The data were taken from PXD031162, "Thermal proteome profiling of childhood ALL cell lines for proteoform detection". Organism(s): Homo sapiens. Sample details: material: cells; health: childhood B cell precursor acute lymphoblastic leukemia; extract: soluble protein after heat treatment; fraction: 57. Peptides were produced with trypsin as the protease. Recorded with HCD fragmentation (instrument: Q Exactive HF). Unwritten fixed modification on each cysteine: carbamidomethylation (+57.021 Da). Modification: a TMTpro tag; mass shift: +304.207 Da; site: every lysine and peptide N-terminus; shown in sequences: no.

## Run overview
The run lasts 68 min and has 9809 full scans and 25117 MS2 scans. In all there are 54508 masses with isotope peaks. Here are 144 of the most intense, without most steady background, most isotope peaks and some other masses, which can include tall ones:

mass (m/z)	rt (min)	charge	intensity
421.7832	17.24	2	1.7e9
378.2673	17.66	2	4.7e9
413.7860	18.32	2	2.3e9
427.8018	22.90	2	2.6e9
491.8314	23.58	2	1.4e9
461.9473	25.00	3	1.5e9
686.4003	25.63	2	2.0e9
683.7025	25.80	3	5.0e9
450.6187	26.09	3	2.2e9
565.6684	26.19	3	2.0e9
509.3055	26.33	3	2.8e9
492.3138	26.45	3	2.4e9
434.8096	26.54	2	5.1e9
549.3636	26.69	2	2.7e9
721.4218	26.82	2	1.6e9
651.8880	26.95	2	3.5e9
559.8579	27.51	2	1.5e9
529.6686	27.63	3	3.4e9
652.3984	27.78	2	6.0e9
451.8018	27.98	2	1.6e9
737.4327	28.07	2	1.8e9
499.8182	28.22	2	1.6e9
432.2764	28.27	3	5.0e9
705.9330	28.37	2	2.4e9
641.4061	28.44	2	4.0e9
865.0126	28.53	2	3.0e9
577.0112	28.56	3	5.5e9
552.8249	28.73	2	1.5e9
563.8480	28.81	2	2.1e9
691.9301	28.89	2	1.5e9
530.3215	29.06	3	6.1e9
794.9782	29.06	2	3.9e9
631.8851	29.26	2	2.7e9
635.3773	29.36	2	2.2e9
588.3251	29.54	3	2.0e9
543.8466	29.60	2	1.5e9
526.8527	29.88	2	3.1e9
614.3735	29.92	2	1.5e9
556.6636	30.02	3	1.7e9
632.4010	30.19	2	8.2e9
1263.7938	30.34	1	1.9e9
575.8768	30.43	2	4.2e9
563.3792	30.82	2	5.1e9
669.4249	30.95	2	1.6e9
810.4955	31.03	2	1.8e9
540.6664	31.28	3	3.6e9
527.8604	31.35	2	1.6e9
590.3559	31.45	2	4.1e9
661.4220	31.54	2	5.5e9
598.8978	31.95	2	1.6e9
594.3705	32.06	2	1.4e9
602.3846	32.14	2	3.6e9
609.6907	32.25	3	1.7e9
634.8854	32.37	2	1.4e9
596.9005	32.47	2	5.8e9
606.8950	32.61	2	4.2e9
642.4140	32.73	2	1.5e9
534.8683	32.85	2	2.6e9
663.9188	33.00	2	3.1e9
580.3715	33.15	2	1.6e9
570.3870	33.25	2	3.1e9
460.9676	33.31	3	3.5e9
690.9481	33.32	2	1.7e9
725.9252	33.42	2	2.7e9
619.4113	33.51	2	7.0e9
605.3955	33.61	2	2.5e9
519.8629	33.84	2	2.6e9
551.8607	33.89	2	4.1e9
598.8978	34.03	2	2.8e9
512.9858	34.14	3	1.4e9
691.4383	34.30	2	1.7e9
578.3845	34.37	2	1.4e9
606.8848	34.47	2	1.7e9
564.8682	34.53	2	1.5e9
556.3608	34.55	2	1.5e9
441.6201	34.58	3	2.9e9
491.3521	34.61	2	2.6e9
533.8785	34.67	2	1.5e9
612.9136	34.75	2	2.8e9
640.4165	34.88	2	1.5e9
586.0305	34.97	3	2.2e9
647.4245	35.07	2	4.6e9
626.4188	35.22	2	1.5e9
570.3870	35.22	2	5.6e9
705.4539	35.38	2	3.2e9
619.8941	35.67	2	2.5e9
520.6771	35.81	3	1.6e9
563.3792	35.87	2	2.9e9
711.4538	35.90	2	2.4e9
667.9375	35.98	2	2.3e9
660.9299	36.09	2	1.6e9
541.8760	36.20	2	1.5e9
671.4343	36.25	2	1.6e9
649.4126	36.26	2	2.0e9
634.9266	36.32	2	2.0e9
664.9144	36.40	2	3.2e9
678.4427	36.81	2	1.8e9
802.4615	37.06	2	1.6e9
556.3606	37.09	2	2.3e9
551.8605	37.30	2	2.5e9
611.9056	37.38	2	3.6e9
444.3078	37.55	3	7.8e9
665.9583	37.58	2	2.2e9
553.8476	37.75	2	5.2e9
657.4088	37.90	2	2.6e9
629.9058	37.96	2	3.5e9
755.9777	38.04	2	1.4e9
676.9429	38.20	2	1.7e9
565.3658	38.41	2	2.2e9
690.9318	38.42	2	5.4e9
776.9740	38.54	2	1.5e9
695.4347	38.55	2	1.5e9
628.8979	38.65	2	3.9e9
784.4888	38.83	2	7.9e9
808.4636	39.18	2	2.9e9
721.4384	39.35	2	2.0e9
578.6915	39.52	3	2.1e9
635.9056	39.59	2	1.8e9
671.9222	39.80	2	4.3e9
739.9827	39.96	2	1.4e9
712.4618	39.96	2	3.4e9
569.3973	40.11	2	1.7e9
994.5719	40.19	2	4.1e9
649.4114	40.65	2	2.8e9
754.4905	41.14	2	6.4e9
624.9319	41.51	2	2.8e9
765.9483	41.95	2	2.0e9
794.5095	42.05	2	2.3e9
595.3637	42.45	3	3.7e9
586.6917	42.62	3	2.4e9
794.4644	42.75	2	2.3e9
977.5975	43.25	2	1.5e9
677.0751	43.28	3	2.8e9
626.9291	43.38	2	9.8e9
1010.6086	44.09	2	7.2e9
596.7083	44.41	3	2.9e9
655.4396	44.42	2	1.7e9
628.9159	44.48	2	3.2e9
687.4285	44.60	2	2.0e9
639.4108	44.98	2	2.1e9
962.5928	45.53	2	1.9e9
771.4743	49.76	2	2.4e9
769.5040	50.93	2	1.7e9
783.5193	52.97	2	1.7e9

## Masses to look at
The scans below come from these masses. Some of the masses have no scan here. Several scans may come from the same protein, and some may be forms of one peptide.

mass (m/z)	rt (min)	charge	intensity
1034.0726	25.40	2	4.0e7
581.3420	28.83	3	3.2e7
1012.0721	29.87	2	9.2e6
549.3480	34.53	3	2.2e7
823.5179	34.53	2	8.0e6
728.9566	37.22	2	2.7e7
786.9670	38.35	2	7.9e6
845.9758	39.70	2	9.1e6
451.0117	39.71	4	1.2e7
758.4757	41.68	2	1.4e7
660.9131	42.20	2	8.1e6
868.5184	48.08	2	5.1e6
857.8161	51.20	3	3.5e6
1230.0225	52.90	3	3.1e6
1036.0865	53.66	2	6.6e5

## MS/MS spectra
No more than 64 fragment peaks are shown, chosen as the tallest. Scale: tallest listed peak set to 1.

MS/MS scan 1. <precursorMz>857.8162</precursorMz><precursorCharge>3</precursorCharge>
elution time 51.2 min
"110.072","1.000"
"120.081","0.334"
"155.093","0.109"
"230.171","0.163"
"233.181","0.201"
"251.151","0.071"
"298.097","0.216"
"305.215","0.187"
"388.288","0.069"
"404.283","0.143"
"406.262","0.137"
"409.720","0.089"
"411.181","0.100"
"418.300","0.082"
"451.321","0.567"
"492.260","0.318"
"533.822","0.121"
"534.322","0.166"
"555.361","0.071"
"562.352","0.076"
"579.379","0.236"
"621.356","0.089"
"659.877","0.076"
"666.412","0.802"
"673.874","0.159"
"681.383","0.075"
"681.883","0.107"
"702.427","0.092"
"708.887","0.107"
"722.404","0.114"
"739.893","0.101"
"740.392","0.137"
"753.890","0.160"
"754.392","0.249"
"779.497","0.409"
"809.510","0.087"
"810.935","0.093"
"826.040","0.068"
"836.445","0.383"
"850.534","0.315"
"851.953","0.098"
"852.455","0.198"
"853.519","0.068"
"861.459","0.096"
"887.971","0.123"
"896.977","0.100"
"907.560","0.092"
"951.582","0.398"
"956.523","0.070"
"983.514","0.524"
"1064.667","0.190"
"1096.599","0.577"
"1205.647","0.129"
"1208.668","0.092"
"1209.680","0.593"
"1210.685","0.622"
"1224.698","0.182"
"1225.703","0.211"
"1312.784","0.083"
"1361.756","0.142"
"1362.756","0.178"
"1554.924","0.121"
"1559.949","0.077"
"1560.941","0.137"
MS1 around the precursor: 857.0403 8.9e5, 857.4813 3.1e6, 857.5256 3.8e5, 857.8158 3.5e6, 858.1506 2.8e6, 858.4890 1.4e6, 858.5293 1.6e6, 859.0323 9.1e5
ID: TQSTNFLIHCLTALSQK isolated at M+1
Confidence: secure, 99%
What each peak is: Imm-H at 110.072; y3 at 666.412; b8 isotope at 1210.685; b8 at 1209.680; b7 at 1096.599; y1 at 451.321; b6 at 983.514; y4 at 779.497; y6 at 951.582; b5 at 836.445; Imm-F at 120.081; y5 at 850.534; b10++ isotope at 754.392; y2 at 579.379; internal-HC at 298.097; y8 isotope at 1225.703; b12-H2O++ isotope at 852.455; y7 at 1064.667; whole tag at 305.215; y8 at 1224.698; y9 isotope at 1362.756; b2 at 534.322; b10++ at 753.890; b9++ at 673.874; y9 at 1361.756; b1 at 406.262; b4 at 722.404; y9++ isotope at 681.883; internal-IHC at 411.181; b12-H2O++ at 851.953; b3 at 621.356; y2-NH3 at 562.352; y9++ at 681.383; internal-IH at 251.151

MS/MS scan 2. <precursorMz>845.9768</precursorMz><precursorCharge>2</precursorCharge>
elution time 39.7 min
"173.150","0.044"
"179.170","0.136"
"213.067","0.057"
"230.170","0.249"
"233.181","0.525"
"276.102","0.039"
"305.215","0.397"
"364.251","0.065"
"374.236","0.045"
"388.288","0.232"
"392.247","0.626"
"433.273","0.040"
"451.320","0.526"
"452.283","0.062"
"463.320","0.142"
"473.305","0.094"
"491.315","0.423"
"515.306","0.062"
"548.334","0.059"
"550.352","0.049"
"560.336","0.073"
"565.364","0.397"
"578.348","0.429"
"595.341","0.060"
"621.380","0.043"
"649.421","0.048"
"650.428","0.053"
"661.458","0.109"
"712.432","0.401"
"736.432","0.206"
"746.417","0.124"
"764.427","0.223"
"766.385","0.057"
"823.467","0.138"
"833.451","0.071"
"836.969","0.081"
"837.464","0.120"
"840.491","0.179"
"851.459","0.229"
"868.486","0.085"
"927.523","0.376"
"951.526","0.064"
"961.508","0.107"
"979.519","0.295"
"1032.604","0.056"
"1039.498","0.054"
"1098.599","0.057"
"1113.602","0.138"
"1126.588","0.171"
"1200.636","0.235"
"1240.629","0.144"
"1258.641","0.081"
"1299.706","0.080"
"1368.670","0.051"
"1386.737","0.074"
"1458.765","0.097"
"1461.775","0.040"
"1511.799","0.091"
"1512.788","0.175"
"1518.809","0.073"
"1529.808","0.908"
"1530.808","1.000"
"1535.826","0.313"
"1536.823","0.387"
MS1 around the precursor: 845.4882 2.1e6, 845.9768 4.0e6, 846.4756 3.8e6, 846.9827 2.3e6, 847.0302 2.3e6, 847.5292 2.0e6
ID: SVSWSQFNK
Confidence: secure, 99%
What each peak is: b1 at 392.247; y1 at 451.320; b3 at 578.348; b2 at 491.315; y3 at 712.432; whole tag at 305.215; y2 at 565.364; y5 at 927.523; b6 at 979.519; y7 at 1200.636; b5 at 851.459; b4 at 764.427; a4 at 736.432; y4 at 840.491; b7 at 1126.588; b8 at 1240.629; a2 at 463.320; y6 at 1113.602; y4-NH3 at 823.467; b4-H2O at 746.417; precursor-NH3++ at 837.464; b6-H2O at 961.508; b2-H2O at 473.305; precursor-H2O++ at 836.969; y8 at 1299.706; b3-H2O at 560.336; b5-H2O at 833.451; a1 at 364.251; a6 at 951.526; y2-NH3 at 548.334; a7 at 1098.599; a3 at 550.352

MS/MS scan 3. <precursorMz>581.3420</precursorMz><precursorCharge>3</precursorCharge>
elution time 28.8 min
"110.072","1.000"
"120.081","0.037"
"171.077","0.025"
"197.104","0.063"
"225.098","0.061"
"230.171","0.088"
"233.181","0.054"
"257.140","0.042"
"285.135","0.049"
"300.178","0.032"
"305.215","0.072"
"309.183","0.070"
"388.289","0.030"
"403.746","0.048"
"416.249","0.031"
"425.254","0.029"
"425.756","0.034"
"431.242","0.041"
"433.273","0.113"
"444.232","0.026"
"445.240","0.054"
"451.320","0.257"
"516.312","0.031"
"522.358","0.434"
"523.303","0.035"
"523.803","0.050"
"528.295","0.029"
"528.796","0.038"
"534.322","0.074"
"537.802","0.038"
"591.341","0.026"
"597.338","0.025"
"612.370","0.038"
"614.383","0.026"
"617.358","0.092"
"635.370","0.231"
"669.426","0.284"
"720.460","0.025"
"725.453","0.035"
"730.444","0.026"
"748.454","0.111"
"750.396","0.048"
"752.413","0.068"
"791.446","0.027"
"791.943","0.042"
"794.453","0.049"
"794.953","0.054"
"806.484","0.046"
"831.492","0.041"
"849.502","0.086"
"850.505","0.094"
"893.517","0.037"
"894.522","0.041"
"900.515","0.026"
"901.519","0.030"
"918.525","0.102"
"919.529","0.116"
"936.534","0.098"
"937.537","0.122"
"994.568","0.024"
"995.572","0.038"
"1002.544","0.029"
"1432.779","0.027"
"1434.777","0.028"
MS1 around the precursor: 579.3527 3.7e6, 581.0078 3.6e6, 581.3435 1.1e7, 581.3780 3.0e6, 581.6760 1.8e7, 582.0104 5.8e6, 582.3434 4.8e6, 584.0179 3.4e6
ID: QTTITSHFAK
Confidence: secure, 99%
What each peak is: Imm-H at 110.072; y2 at 522.358; y3 at 669.426; y1 at 451.320; b3 at 635.370; b6-H2O isotope at 919.529; b1 at 433.273; b4 at 748.454; b6-H2O at 918.525; b6 at 936.534; b5 isotope at 850.505; b3-H2O at 617.358; b5 at 849.502; b2 at 534.322; whole tag at 305.215; internal-SH-CO at 197.104; internal-SH at 225.098; internal-HF at 285.135; y4++ at 403.746; y4 at 806.484; internal-HF-CO at 257.140; b5-H2O at 831.492; y5 isotope at 894.522; b7-H2O++ isotope at 528.796; Imm-F at 120.081; y5 at 893.517; b2-H2O at 516.312; b7-H2O++ at 528.295; b4-H2O at 730.444; a4 at 720.460; y6 at 994.568

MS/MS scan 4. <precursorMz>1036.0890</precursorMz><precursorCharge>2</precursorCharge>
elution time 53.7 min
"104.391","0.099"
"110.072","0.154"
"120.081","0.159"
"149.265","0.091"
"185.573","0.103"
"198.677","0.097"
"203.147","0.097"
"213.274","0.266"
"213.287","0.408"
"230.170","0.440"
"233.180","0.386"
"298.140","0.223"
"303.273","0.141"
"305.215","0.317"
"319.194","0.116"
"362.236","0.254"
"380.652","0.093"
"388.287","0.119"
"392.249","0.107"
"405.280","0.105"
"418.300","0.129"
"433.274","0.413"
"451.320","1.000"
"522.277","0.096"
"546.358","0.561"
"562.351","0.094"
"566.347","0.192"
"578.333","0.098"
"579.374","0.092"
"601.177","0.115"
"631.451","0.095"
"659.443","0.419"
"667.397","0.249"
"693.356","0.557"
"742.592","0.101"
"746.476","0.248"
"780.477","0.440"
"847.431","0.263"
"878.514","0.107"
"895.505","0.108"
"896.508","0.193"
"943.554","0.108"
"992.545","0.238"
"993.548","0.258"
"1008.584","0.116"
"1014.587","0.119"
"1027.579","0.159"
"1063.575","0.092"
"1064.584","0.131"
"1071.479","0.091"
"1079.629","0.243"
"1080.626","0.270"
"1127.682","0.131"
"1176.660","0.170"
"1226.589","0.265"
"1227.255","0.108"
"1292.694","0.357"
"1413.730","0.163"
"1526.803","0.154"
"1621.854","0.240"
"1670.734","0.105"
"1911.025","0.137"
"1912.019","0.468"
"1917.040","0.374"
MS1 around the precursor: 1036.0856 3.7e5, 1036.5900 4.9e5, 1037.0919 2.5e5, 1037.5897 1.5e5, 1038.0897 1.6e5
ID: GALLSMDALDLTDK
Confidence: secure, 99%
What each peak is: y1 at 451.320; b3 at 546.358; y4 at 780.477; b4 at 659.443; b2 at 433.274; whole tag at 305.215; y7 isotope at 1080.626; b7 isotope at 993.548; b1 at 362.236; y3 at 667.397; b5 at 746.476; y7 at 1079.629; y12-NH3 at 1621.854; b7 at 992.545; y2 at 566.347; b9 at 1176.660; precursor-NH3++ at 1027.579; y6 at 1008.584; y5 at 895.505; a2 at 405.280; a4 at 631.451; b8 at 1063.575

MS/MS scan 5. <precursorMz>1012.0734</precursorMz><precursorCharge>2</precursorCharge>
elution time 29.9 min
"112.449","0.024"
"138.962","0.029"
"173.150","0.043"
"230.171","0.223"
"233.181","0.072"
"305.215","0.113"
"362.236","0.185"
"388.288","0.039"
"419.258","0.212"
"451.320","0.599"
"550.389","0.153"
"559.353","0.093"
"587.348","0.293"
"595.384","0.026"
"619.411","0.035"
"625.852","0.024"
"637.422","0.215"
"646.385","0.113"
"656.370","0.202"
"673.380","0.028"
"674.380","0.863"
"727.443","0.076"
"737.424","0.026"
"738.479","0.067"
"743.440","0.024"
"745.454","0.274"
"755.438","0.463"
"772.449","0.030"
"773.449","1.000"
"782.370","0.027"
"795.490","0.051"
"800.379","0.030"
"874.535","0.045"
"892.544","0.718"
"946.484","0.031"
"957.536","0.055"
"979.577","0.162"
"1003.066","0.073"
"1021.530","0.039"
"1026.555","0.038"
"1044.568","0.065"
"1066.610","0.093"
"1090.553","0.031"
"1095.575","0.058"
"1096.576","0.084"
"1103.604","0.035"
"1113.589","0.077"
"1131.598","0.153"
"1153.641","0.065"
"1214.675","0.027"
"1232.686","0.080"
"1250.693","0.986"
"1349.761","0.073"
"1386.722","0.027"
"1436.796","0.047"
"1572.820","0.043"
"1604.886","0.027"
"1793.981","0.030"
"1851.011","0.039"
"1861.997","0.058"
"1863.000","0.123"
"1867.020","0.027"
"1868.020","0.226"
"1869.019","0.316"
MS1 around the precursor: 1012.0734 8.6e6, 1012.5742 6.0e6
ID: GGPASVPSSSPGTSVK
Confidence: secure, 99%
What each peak is: b6 at 773.449; y10 at 1250.693; b5 at 674.380; y6 at 892.544; y1 at 451.320; b6-H2O at 755.438; b4 at 587.348; a6 at 745.454; y3 at 637.422; b2 at 419.258; b5-H2O at 656.370; b1 at 362.236; y7 at 979.577; b10 at 1131.598; y2 at 550.389; a5 at 646.385; whole tag at 305.215; a4 at 559.353; y8 at 1066.610; y10-H2O at 1232.686; b10-H2O at 1113.589; precursor-H2O++ at 1003.066; y11 at 1349.761; y9 at 1153.641; b9 at 1044.568; b8 at 957.536; y5 at 795.490; y12 at 1436.796; y6-H2O at 874.535; b15 at 1572.820; b9-H2O at 1026.555; a10 at 1103.604; y3-H2O at 619.411; b13 at 1386.722; y14 at 1604.886; y10++ at 625.852

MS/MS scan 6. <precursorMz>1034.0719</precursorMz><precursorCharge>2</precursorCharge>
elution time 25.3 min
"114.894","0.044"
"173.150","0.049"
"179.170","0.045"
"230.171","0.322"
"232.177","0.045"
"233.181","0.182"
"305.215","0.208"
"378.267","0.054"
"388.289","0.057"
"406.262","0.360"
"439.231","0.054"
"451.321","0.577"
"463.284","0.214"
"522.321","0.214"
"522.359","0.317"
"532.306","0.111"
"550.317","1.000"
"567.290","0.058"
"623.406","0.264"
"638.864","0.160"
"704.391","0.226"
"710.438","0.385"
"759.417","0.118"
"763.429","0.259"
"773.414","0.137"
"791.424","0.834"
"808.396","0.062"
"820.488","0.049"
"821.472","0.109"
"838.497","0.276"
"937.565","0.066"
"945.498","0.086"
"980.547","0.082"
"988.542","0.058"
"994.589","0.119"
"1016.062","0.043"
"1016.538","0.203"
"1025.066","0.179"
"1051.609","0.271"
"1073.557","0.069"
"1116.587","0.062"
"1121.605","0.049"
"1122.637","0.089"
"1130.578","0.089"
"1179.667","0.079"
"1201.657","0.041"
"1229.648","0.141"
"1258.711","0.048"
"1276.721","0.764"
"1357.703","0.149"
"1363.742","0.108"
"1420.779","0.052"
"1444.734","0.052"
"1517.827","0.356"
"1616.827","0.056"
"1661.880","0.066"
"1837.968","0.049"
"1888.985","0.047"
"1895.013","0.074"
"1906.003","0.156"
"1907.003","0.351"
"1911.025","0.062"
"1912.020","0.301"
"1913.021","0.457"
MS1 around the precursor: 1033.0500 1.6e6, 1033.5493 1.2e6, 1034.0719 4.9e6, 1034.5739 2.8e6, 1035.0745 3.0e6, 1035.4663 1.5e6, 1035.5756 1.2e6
ID: TGSPGSPGAGGVQSTAK
Confidence: secure, 99%
What each peak is: b3 at 550.317; b6 at 791.424; y11 at 1276.721; y1 at 451.321; y4 at 710.438; b1 at 406.262; y14 at 1517.827; y2 at 522.359; y5 at 838.497; y8 at 1051.609; y3 at 623.406; a6 at 763.429; b5 at 704.391; b2 at 463.284; a3 at 522.321; whole tag at 305.215; b9 at 1016.538; precursor-H2O++ at 1025.066; y11++ at 638.864; b13 at 1357.703; b12 at 1229.648; b6-H2O at 773.414; y7 at 994.589; y14++ at 759.417; b3-H2O at 532.306; y5-NH3 at 821.472; y12 at 1363.742; b11 at 1130.578; y9 at 1122.637; b8 at 945.498; y10 at 1179.667; b10 at 1073.557; y16 at 1661.880; y6 at 937.565; a9 at 988.542; b16 at 1616.827; internal-PGAGGV at 439.231; a1 at 378.267; b14 at 1444.734; y13 at 1420.779; y5-H2O at 820.488; y11-H2O at 1258.711; a12 at 1201.657

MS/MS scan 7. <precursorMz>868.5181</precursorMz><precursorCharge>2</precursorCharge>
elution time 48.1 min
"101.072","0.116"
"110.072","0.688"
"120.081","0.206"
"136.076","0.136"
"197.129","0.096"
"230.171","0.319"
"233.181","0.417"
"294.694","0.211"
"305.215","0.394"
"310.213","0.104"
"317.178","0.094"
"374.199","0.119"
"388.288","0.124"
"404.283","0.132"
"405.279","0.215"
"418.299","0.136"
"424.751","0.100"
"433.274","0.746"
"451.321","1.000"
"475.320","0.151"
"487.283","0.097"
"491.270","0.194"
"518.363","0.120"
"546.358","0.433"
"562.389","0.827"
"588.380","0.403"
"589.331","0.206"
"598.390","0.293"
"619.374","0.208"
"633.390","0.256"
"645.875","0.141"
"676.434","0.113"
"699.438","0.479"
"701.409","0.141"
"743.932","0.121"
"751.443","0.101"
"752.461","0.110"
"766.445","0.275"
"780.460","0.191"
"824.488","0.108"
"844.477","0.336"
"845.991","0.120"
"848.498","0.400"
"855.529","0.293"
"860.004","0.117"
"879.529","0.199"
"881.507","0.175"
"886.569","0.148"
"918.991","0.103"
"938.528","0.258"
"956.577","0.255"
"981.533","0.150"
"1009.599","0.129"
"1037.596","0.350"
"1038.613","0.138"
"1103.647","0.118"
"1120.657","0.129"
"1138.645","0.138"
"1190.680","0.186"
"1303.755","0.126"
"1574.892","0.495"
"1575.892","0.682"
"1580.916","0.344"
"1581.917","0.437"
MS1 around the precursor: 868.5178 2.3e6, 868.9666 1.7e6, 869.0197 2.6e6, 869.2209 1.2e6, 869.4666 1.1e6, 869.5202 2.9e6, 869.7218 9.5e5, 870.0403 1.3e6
ID: QLSFTGVTFK
Confidence: secure, 99%
What each peak is: y1 at 451.321; b1 at 433.274; y3 at 699.438; b2 at 546.358; whole tag at 305.215; b7 at 1037.596; y2 at 598.390; y5 at 855.529; b6 at 938.528; b3 at 633.390; y6 at 956.577; a1 at 405.279; Imm-F at 120.081; b4 at 780.460; y8 at 1190.680; b5 at 881.507; b8 at 1138.645; a7 at 1009.599; y9 at 1303.755; a2 at 518.363; y7 at 1103.647; precursor-NH3++ at 860.004; Imm-Q at 101.072; a4 at 752.461

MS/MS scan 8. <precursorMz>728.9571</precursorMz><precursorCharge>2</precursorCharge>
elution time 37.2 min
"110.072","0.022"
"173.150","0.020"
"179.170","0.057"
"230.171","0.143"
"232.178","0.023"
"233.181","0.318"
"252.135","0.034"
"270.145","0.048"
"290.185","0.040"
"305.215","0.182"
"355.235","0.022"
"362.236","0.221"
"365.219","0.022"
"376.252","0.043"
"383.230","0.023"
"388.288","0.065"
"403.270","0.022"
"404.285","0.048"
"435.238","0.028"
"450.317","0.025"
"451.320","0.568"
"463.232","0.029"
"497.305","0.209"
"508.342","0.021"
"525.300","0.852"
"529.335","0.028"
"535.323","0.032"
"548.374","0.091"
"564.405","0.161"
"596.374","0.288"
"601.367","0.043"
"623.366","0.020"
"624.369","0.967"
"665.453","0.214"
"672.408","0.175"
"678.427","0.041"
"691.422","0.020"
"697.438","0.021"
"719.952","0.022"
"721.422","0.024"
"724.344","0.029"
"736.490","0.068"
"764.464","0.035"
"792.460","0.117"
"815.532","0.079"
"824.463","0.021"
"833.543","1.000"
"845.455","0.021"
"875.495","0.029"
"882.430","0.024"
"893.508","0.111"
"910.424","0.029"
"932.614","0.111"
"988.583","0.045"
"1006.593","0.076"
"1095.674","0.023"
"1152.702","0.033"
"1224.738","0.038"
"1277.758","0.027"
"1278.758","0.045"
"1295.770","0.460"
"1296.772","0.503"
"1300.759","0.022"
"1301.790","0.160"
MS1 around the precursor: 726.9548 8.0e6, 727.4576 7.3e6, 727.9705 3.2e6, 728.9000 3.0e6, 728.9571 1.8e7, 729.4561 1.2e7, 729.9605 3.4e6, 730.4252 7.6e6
ID: GYVPATIK
Confidence: secure, 99%
What each peak is: y5 at 833.543; b3 at 624.369; b2 at 525.300; y1 at 451.320; a3 at 596.374; b1 at 362.236; y3 at 665.453; a2 at 497.305; whole tag at 305.215; y2 at 564.405; b5 at 792.460; y6 at 932.614; b6 at 893.508; y5-H2O at 815.532; b7 at 1006.593; y4 at 736.490; internal-PAT at 270.145; b7-H2O at 988.583; a5 at 764.464; internal-PAT-H2O at 252.135; b6-H2O at 875.495; b4 at 721.422; internal-PATI at 383.230; y7 at 1095.674; precursor-H2O++ at 719.952

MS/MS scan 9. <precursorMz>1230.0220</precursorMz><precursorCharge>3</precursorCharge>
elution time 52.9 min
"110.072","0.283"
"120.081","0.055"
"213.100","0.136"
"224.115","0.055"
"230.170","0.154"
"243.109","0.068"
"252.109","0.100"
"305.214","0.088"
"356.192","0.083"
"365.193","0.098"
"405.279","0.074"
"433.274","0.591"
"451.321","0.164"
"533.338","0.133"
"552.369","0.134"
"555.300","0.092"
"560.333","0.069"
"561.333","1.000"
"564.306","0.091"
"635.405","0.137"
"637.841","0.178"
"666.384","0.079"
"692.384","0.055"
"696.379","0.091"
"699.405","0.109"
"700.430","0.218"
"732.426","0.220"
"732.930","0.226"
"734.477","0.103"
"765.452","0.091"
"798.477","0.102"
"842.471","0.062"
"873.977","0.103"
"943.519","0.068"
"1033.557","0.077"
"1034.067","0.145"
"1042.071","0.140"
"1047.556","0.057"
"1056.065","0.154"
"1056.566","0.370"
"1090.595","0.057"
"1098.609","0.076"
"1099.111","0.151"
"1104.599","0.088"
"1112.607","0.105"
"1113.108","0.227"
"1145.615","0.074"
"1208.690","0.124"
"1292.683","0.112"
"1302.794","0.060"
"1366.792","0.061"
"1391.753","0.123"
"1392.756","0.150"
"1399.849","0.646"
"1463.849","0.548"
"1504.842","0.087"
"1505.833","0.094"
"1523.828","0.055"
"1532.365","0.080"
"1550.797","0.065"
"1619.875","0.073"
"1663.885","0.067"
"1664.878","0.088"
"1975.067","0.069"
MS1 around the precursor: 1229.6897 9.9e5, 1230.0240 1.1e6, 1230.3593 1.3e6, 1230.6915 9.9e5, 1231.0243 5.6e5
ID: QQPPSTTTFVLNQINHLPPLGSTIVM[Oxidation]TK isolated at M+1
Confidence: probable, 95%
What each peak is: b2 at 561.333; y11-CH4SO at 1399.849; b1 at 433.274; y11 at 1463.849; b16++ isotope at 1056.566; Imm-H at 110.072; b17++ isotope at 1113.108; y11++ isotope at 732.930; y11++ at 732.426; y11-CH4SO++ at 700.430; y1 at 451.321; b16++ at 1056.065; b10 isotope at 1392.756; y3-CH4SO at 635.405; y2 at 552.369; a2 at 533.338; b10 at 1391.753; b9 at 1292.683; y3 at 699.405; b17++ at 1112.607; y4-CH4SO at 734.477; y4 at 798.477; internal-NH at 252.109; internal-INH at 365.193; b11 isotope at 1505.833; whole tag at 305.214; b11 at 1504.842; internal-LNQ at 356.192; b8 at 1145.615; a1 at 405.279; internal-NQ at 243.109; b6 at 943.519; b5 at 842.471; y10 at 1366.792; y10-CH4SO at 1302.794; b16-NH3++ at 1047.556; internal-NH-CO at 224.115; Imm-F at 120.081

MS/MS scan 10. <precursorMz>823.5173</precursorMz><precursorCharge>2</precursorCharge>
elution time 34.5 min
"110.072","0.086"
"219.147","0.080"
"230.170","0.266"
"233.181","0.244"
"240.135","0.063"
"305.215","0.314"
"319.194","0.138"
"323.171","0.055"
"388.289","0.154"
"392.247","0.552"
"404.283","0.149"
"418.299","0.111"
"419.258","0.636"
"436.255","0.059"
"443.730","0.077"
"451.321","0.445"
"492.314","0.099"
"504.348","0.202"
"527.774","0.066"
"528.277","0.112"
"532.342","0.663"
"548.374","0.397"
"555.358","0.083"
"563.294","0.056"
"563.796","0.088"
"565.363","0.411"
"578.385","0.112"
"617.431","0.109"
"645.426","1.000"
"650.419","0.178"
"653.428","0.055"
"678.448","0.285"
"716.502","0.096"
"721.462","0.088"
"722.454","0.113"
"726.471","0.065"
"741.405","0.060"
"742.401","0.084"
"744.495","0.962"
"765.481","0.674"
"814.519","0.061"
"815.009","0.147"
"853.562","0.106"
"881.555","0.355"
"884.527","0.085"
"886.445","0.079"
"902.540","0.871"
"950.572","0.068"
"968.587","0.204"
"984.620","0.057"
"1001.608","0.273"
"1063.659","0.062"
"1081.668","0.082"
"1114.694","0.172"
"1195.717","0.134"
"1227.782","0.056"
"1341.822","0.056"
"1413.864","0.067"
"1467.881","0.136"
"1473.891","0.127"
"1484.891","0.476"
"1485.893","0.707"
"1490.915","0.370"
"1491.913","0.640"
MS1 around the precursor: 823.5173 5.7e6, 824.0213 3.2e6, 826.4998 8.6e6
ID: NILVHSLNK
Confidence: secure, 99%
What each peak is: b3 at 645.426; b4 at 744.495; y5 at 902.540; y4 at 765.481; b2 at 532.342; b1 at 419.258; y1 at 451.321; y2 at 565.363; b5 at 881.555; whole tag at 305.215; y3 at 678.448; y6 at 1001.608; b6 at 968.587; a2 at 504.348; y7 at 1114.694; precursor-NH3++ at 815.009; b8 at 1195.717; a3 at 617.431; a5 at 853.562; a4 at 716.502; Imm-H at 110.072; y5-H2O at 884.527; b7 at 1081.668; b6-H2O at 950.572; b7-H2O at 1063.659; precursor-H2O++ at 814.519; y8 at 1227.782

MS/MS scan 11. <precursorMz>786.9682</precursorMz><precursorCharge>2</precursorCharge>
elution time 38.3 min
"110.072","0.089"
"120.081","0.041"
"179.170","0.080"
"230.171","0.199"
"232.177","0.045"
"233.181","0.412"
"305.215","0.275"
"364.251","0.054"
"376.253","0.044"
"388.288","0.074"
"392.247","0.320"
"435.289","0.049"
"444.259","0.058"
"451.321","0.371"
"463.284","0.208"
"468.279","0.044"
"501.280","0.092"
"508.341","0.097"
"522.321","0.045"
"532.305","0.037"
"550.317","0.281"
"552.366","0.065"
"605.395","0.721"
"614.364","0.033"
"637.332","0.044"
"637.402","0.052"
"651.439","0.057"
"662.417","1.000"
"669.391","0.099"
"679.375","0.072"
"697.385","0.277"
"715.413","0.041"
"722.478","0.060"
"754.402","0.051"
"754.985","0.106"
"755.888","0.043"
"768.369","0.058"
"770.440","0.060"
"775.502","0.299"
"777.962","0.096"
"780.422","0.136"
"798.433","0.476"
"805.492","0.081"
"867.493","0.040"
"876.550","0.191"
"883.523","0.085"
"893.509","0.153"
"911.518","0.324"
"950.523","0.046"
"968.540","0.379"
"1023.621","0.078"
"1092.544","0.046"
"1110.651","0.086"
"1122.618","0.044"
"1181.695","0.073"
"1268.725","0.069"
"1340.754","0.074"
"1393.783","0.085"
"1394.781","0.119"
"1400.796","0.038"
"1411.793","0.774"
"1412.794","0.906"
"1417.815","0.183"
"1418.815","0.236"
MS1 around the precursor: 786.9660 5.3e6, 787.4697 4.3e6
ID: SASFTLGPGK
Confidence: secure, 99%
What each peak is: y4 at 662.417; y3 at 605.395; b5 at 798.433; b7 at 968.540; y1 at 451.321; b6 at 911.518; b1 at 392.247; y5 at 775.502; b3 at 550.317; b4 at 697.385; whole tag at 305.215; b2 at 463.284; y6 at 876.550; b6-H2O at 893.509; b5-H2O at 780.422; a4 at 669.391; y2 at 508.341; precursor-H2O++ at 777.962; y8 at 1110.651; a6 at 883.523; y7 at 1023.621; y9 at 1181.695; b4-H2O at 679.375; a5 at 770.440; a1 at 364.251; a2 at 435.289; b7-H2O at 950.523; a3 at 522.321; b9 at 1122.618; Imm-F at 120.081; b3-H2O at 532.305

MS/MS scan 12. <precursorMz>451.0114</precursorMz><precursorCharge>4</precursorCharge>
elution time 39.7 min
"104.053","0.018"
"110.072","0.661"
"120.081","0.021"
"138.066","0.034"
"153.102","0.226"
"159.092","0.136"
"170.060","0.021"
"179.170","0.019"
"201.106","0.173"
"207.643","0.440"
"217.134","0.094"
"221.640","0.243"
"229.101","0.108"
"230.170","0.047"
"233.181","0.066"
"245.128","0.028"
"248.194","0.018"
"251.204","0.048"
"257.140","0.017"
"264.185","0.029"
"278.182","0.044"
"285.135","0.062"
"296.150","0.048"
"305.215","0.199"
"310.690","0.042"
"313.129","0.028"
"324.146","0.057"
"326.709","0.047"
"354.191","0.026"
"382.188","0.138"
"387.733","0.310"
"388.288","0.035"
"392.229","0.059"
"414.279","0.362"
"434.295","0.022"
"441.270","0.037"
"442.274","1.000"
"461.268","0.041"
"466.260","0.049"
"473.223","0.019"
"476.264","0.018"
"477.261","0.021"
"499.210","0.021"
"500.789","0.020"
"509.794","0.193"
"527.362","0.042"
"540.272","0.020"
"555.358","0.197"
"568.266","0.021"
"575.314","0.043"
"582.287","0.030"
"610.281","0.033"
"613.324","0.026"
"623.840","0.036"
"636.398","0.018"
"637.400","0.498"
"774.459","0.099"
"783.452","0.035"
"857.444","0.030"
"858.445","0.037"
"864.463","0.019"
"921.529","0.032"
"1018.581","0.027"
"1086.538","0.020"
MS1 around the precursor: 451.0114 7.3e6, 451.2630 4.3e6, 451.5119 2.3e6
ID: HLPMPFHWK
Confidence: secure, 99%
What each peak is: b1 at 442.274; Imm-H at 110.072; y2 at 637.400; a1 at 414.279; y3++ at 387.733; b1++ at 221.640; whole tag at 305.215; b2 at 555.358; y5++ at 509.794; internal-PM-CO at 201.106; internal-PFH at 382.188; Imm-W at 159.092; internal-PM at 229.101; y3 at 774.459; internal-PF-CO at 217.134; internal-FH at 285.135; b4++ at 392.229; internal-HW at 324.146; internal-HW-CO at 296.150; b3++ at 326.709; b2++ at 278.182; y6++ at 575.314; a2 at 527.362; y2-NH3++ at 310.690; y4++ at 461.268; y7++ at 623.840; b4 at 783.452; internal-PMPFH at 610.281; y4 at 921.529; internal-PF at 245.128; y5 at 1018.581; y1-NH3 at 434.295; internal-PFHW at 568.266; Imm-F at 120.081; internal-PMPF at 473.223; Imm-M at 104.053; internal-FH-CO at 257.140

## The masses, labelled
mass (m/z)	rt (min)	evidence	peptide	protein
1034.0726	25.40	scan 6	TGSPGSPGAGGVQSTAK	DYNC1LI2
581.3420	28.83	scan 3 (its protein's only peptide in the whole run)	QTTITSHFAK	DNMT1 (rests on one peptide)
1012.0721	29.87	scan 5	GGPASVPSSSPGTSVK	DYNC1LI2
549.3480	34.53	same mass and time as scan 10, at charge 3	NILVHSLNK	SBNO1
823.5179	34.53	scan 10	NILVHSLNK	SBNO1
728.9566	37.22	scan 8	GYVPATIK	STAT6
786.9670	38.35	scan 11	SASFTLGPGK	STAT6
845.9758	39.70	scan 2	SVSWSQFNK	STAT6
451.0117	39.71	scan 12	HLPMPFHWK	STAT6
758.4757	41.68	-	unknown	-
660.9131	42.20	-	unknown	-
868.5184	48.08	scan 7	QLSFTGVTFK	SBNO1
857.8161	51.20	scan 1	TQSTNFLIHCLTALSQK isolated at M+1	MYO9B
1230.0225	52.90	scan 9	QQPPSTTTFVLNQINHLPPLGSTIVM[Oxidation]TK isolated at M+1	SBNO1
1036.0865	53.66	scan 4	GALLSMDALDLTDK	PYCARD

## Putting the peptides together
- Scans 2, 8, 11 and 12: 4 peptides of Signal transducer and activator of transcription 6 (STAT6, P42226). These scans cover residues 116-124, 389-398, 496-504 and 640-647 of its 847 residues.
- Scans 5 and 6: 2 peptides of Cytoplasmic dynein 1 light intermediate chain 2 (DYNC1LI2, O43237). These scans cover residues 398-413 and 441-457 of its 492 residues.
- Scans 7, 9 and 10: 3 peptides of Protein strawberry notch homolog 1 (SBNO1, A3KN83). These scans cover residues 80-107, 370-378 and 535-544 of its 1393 residues.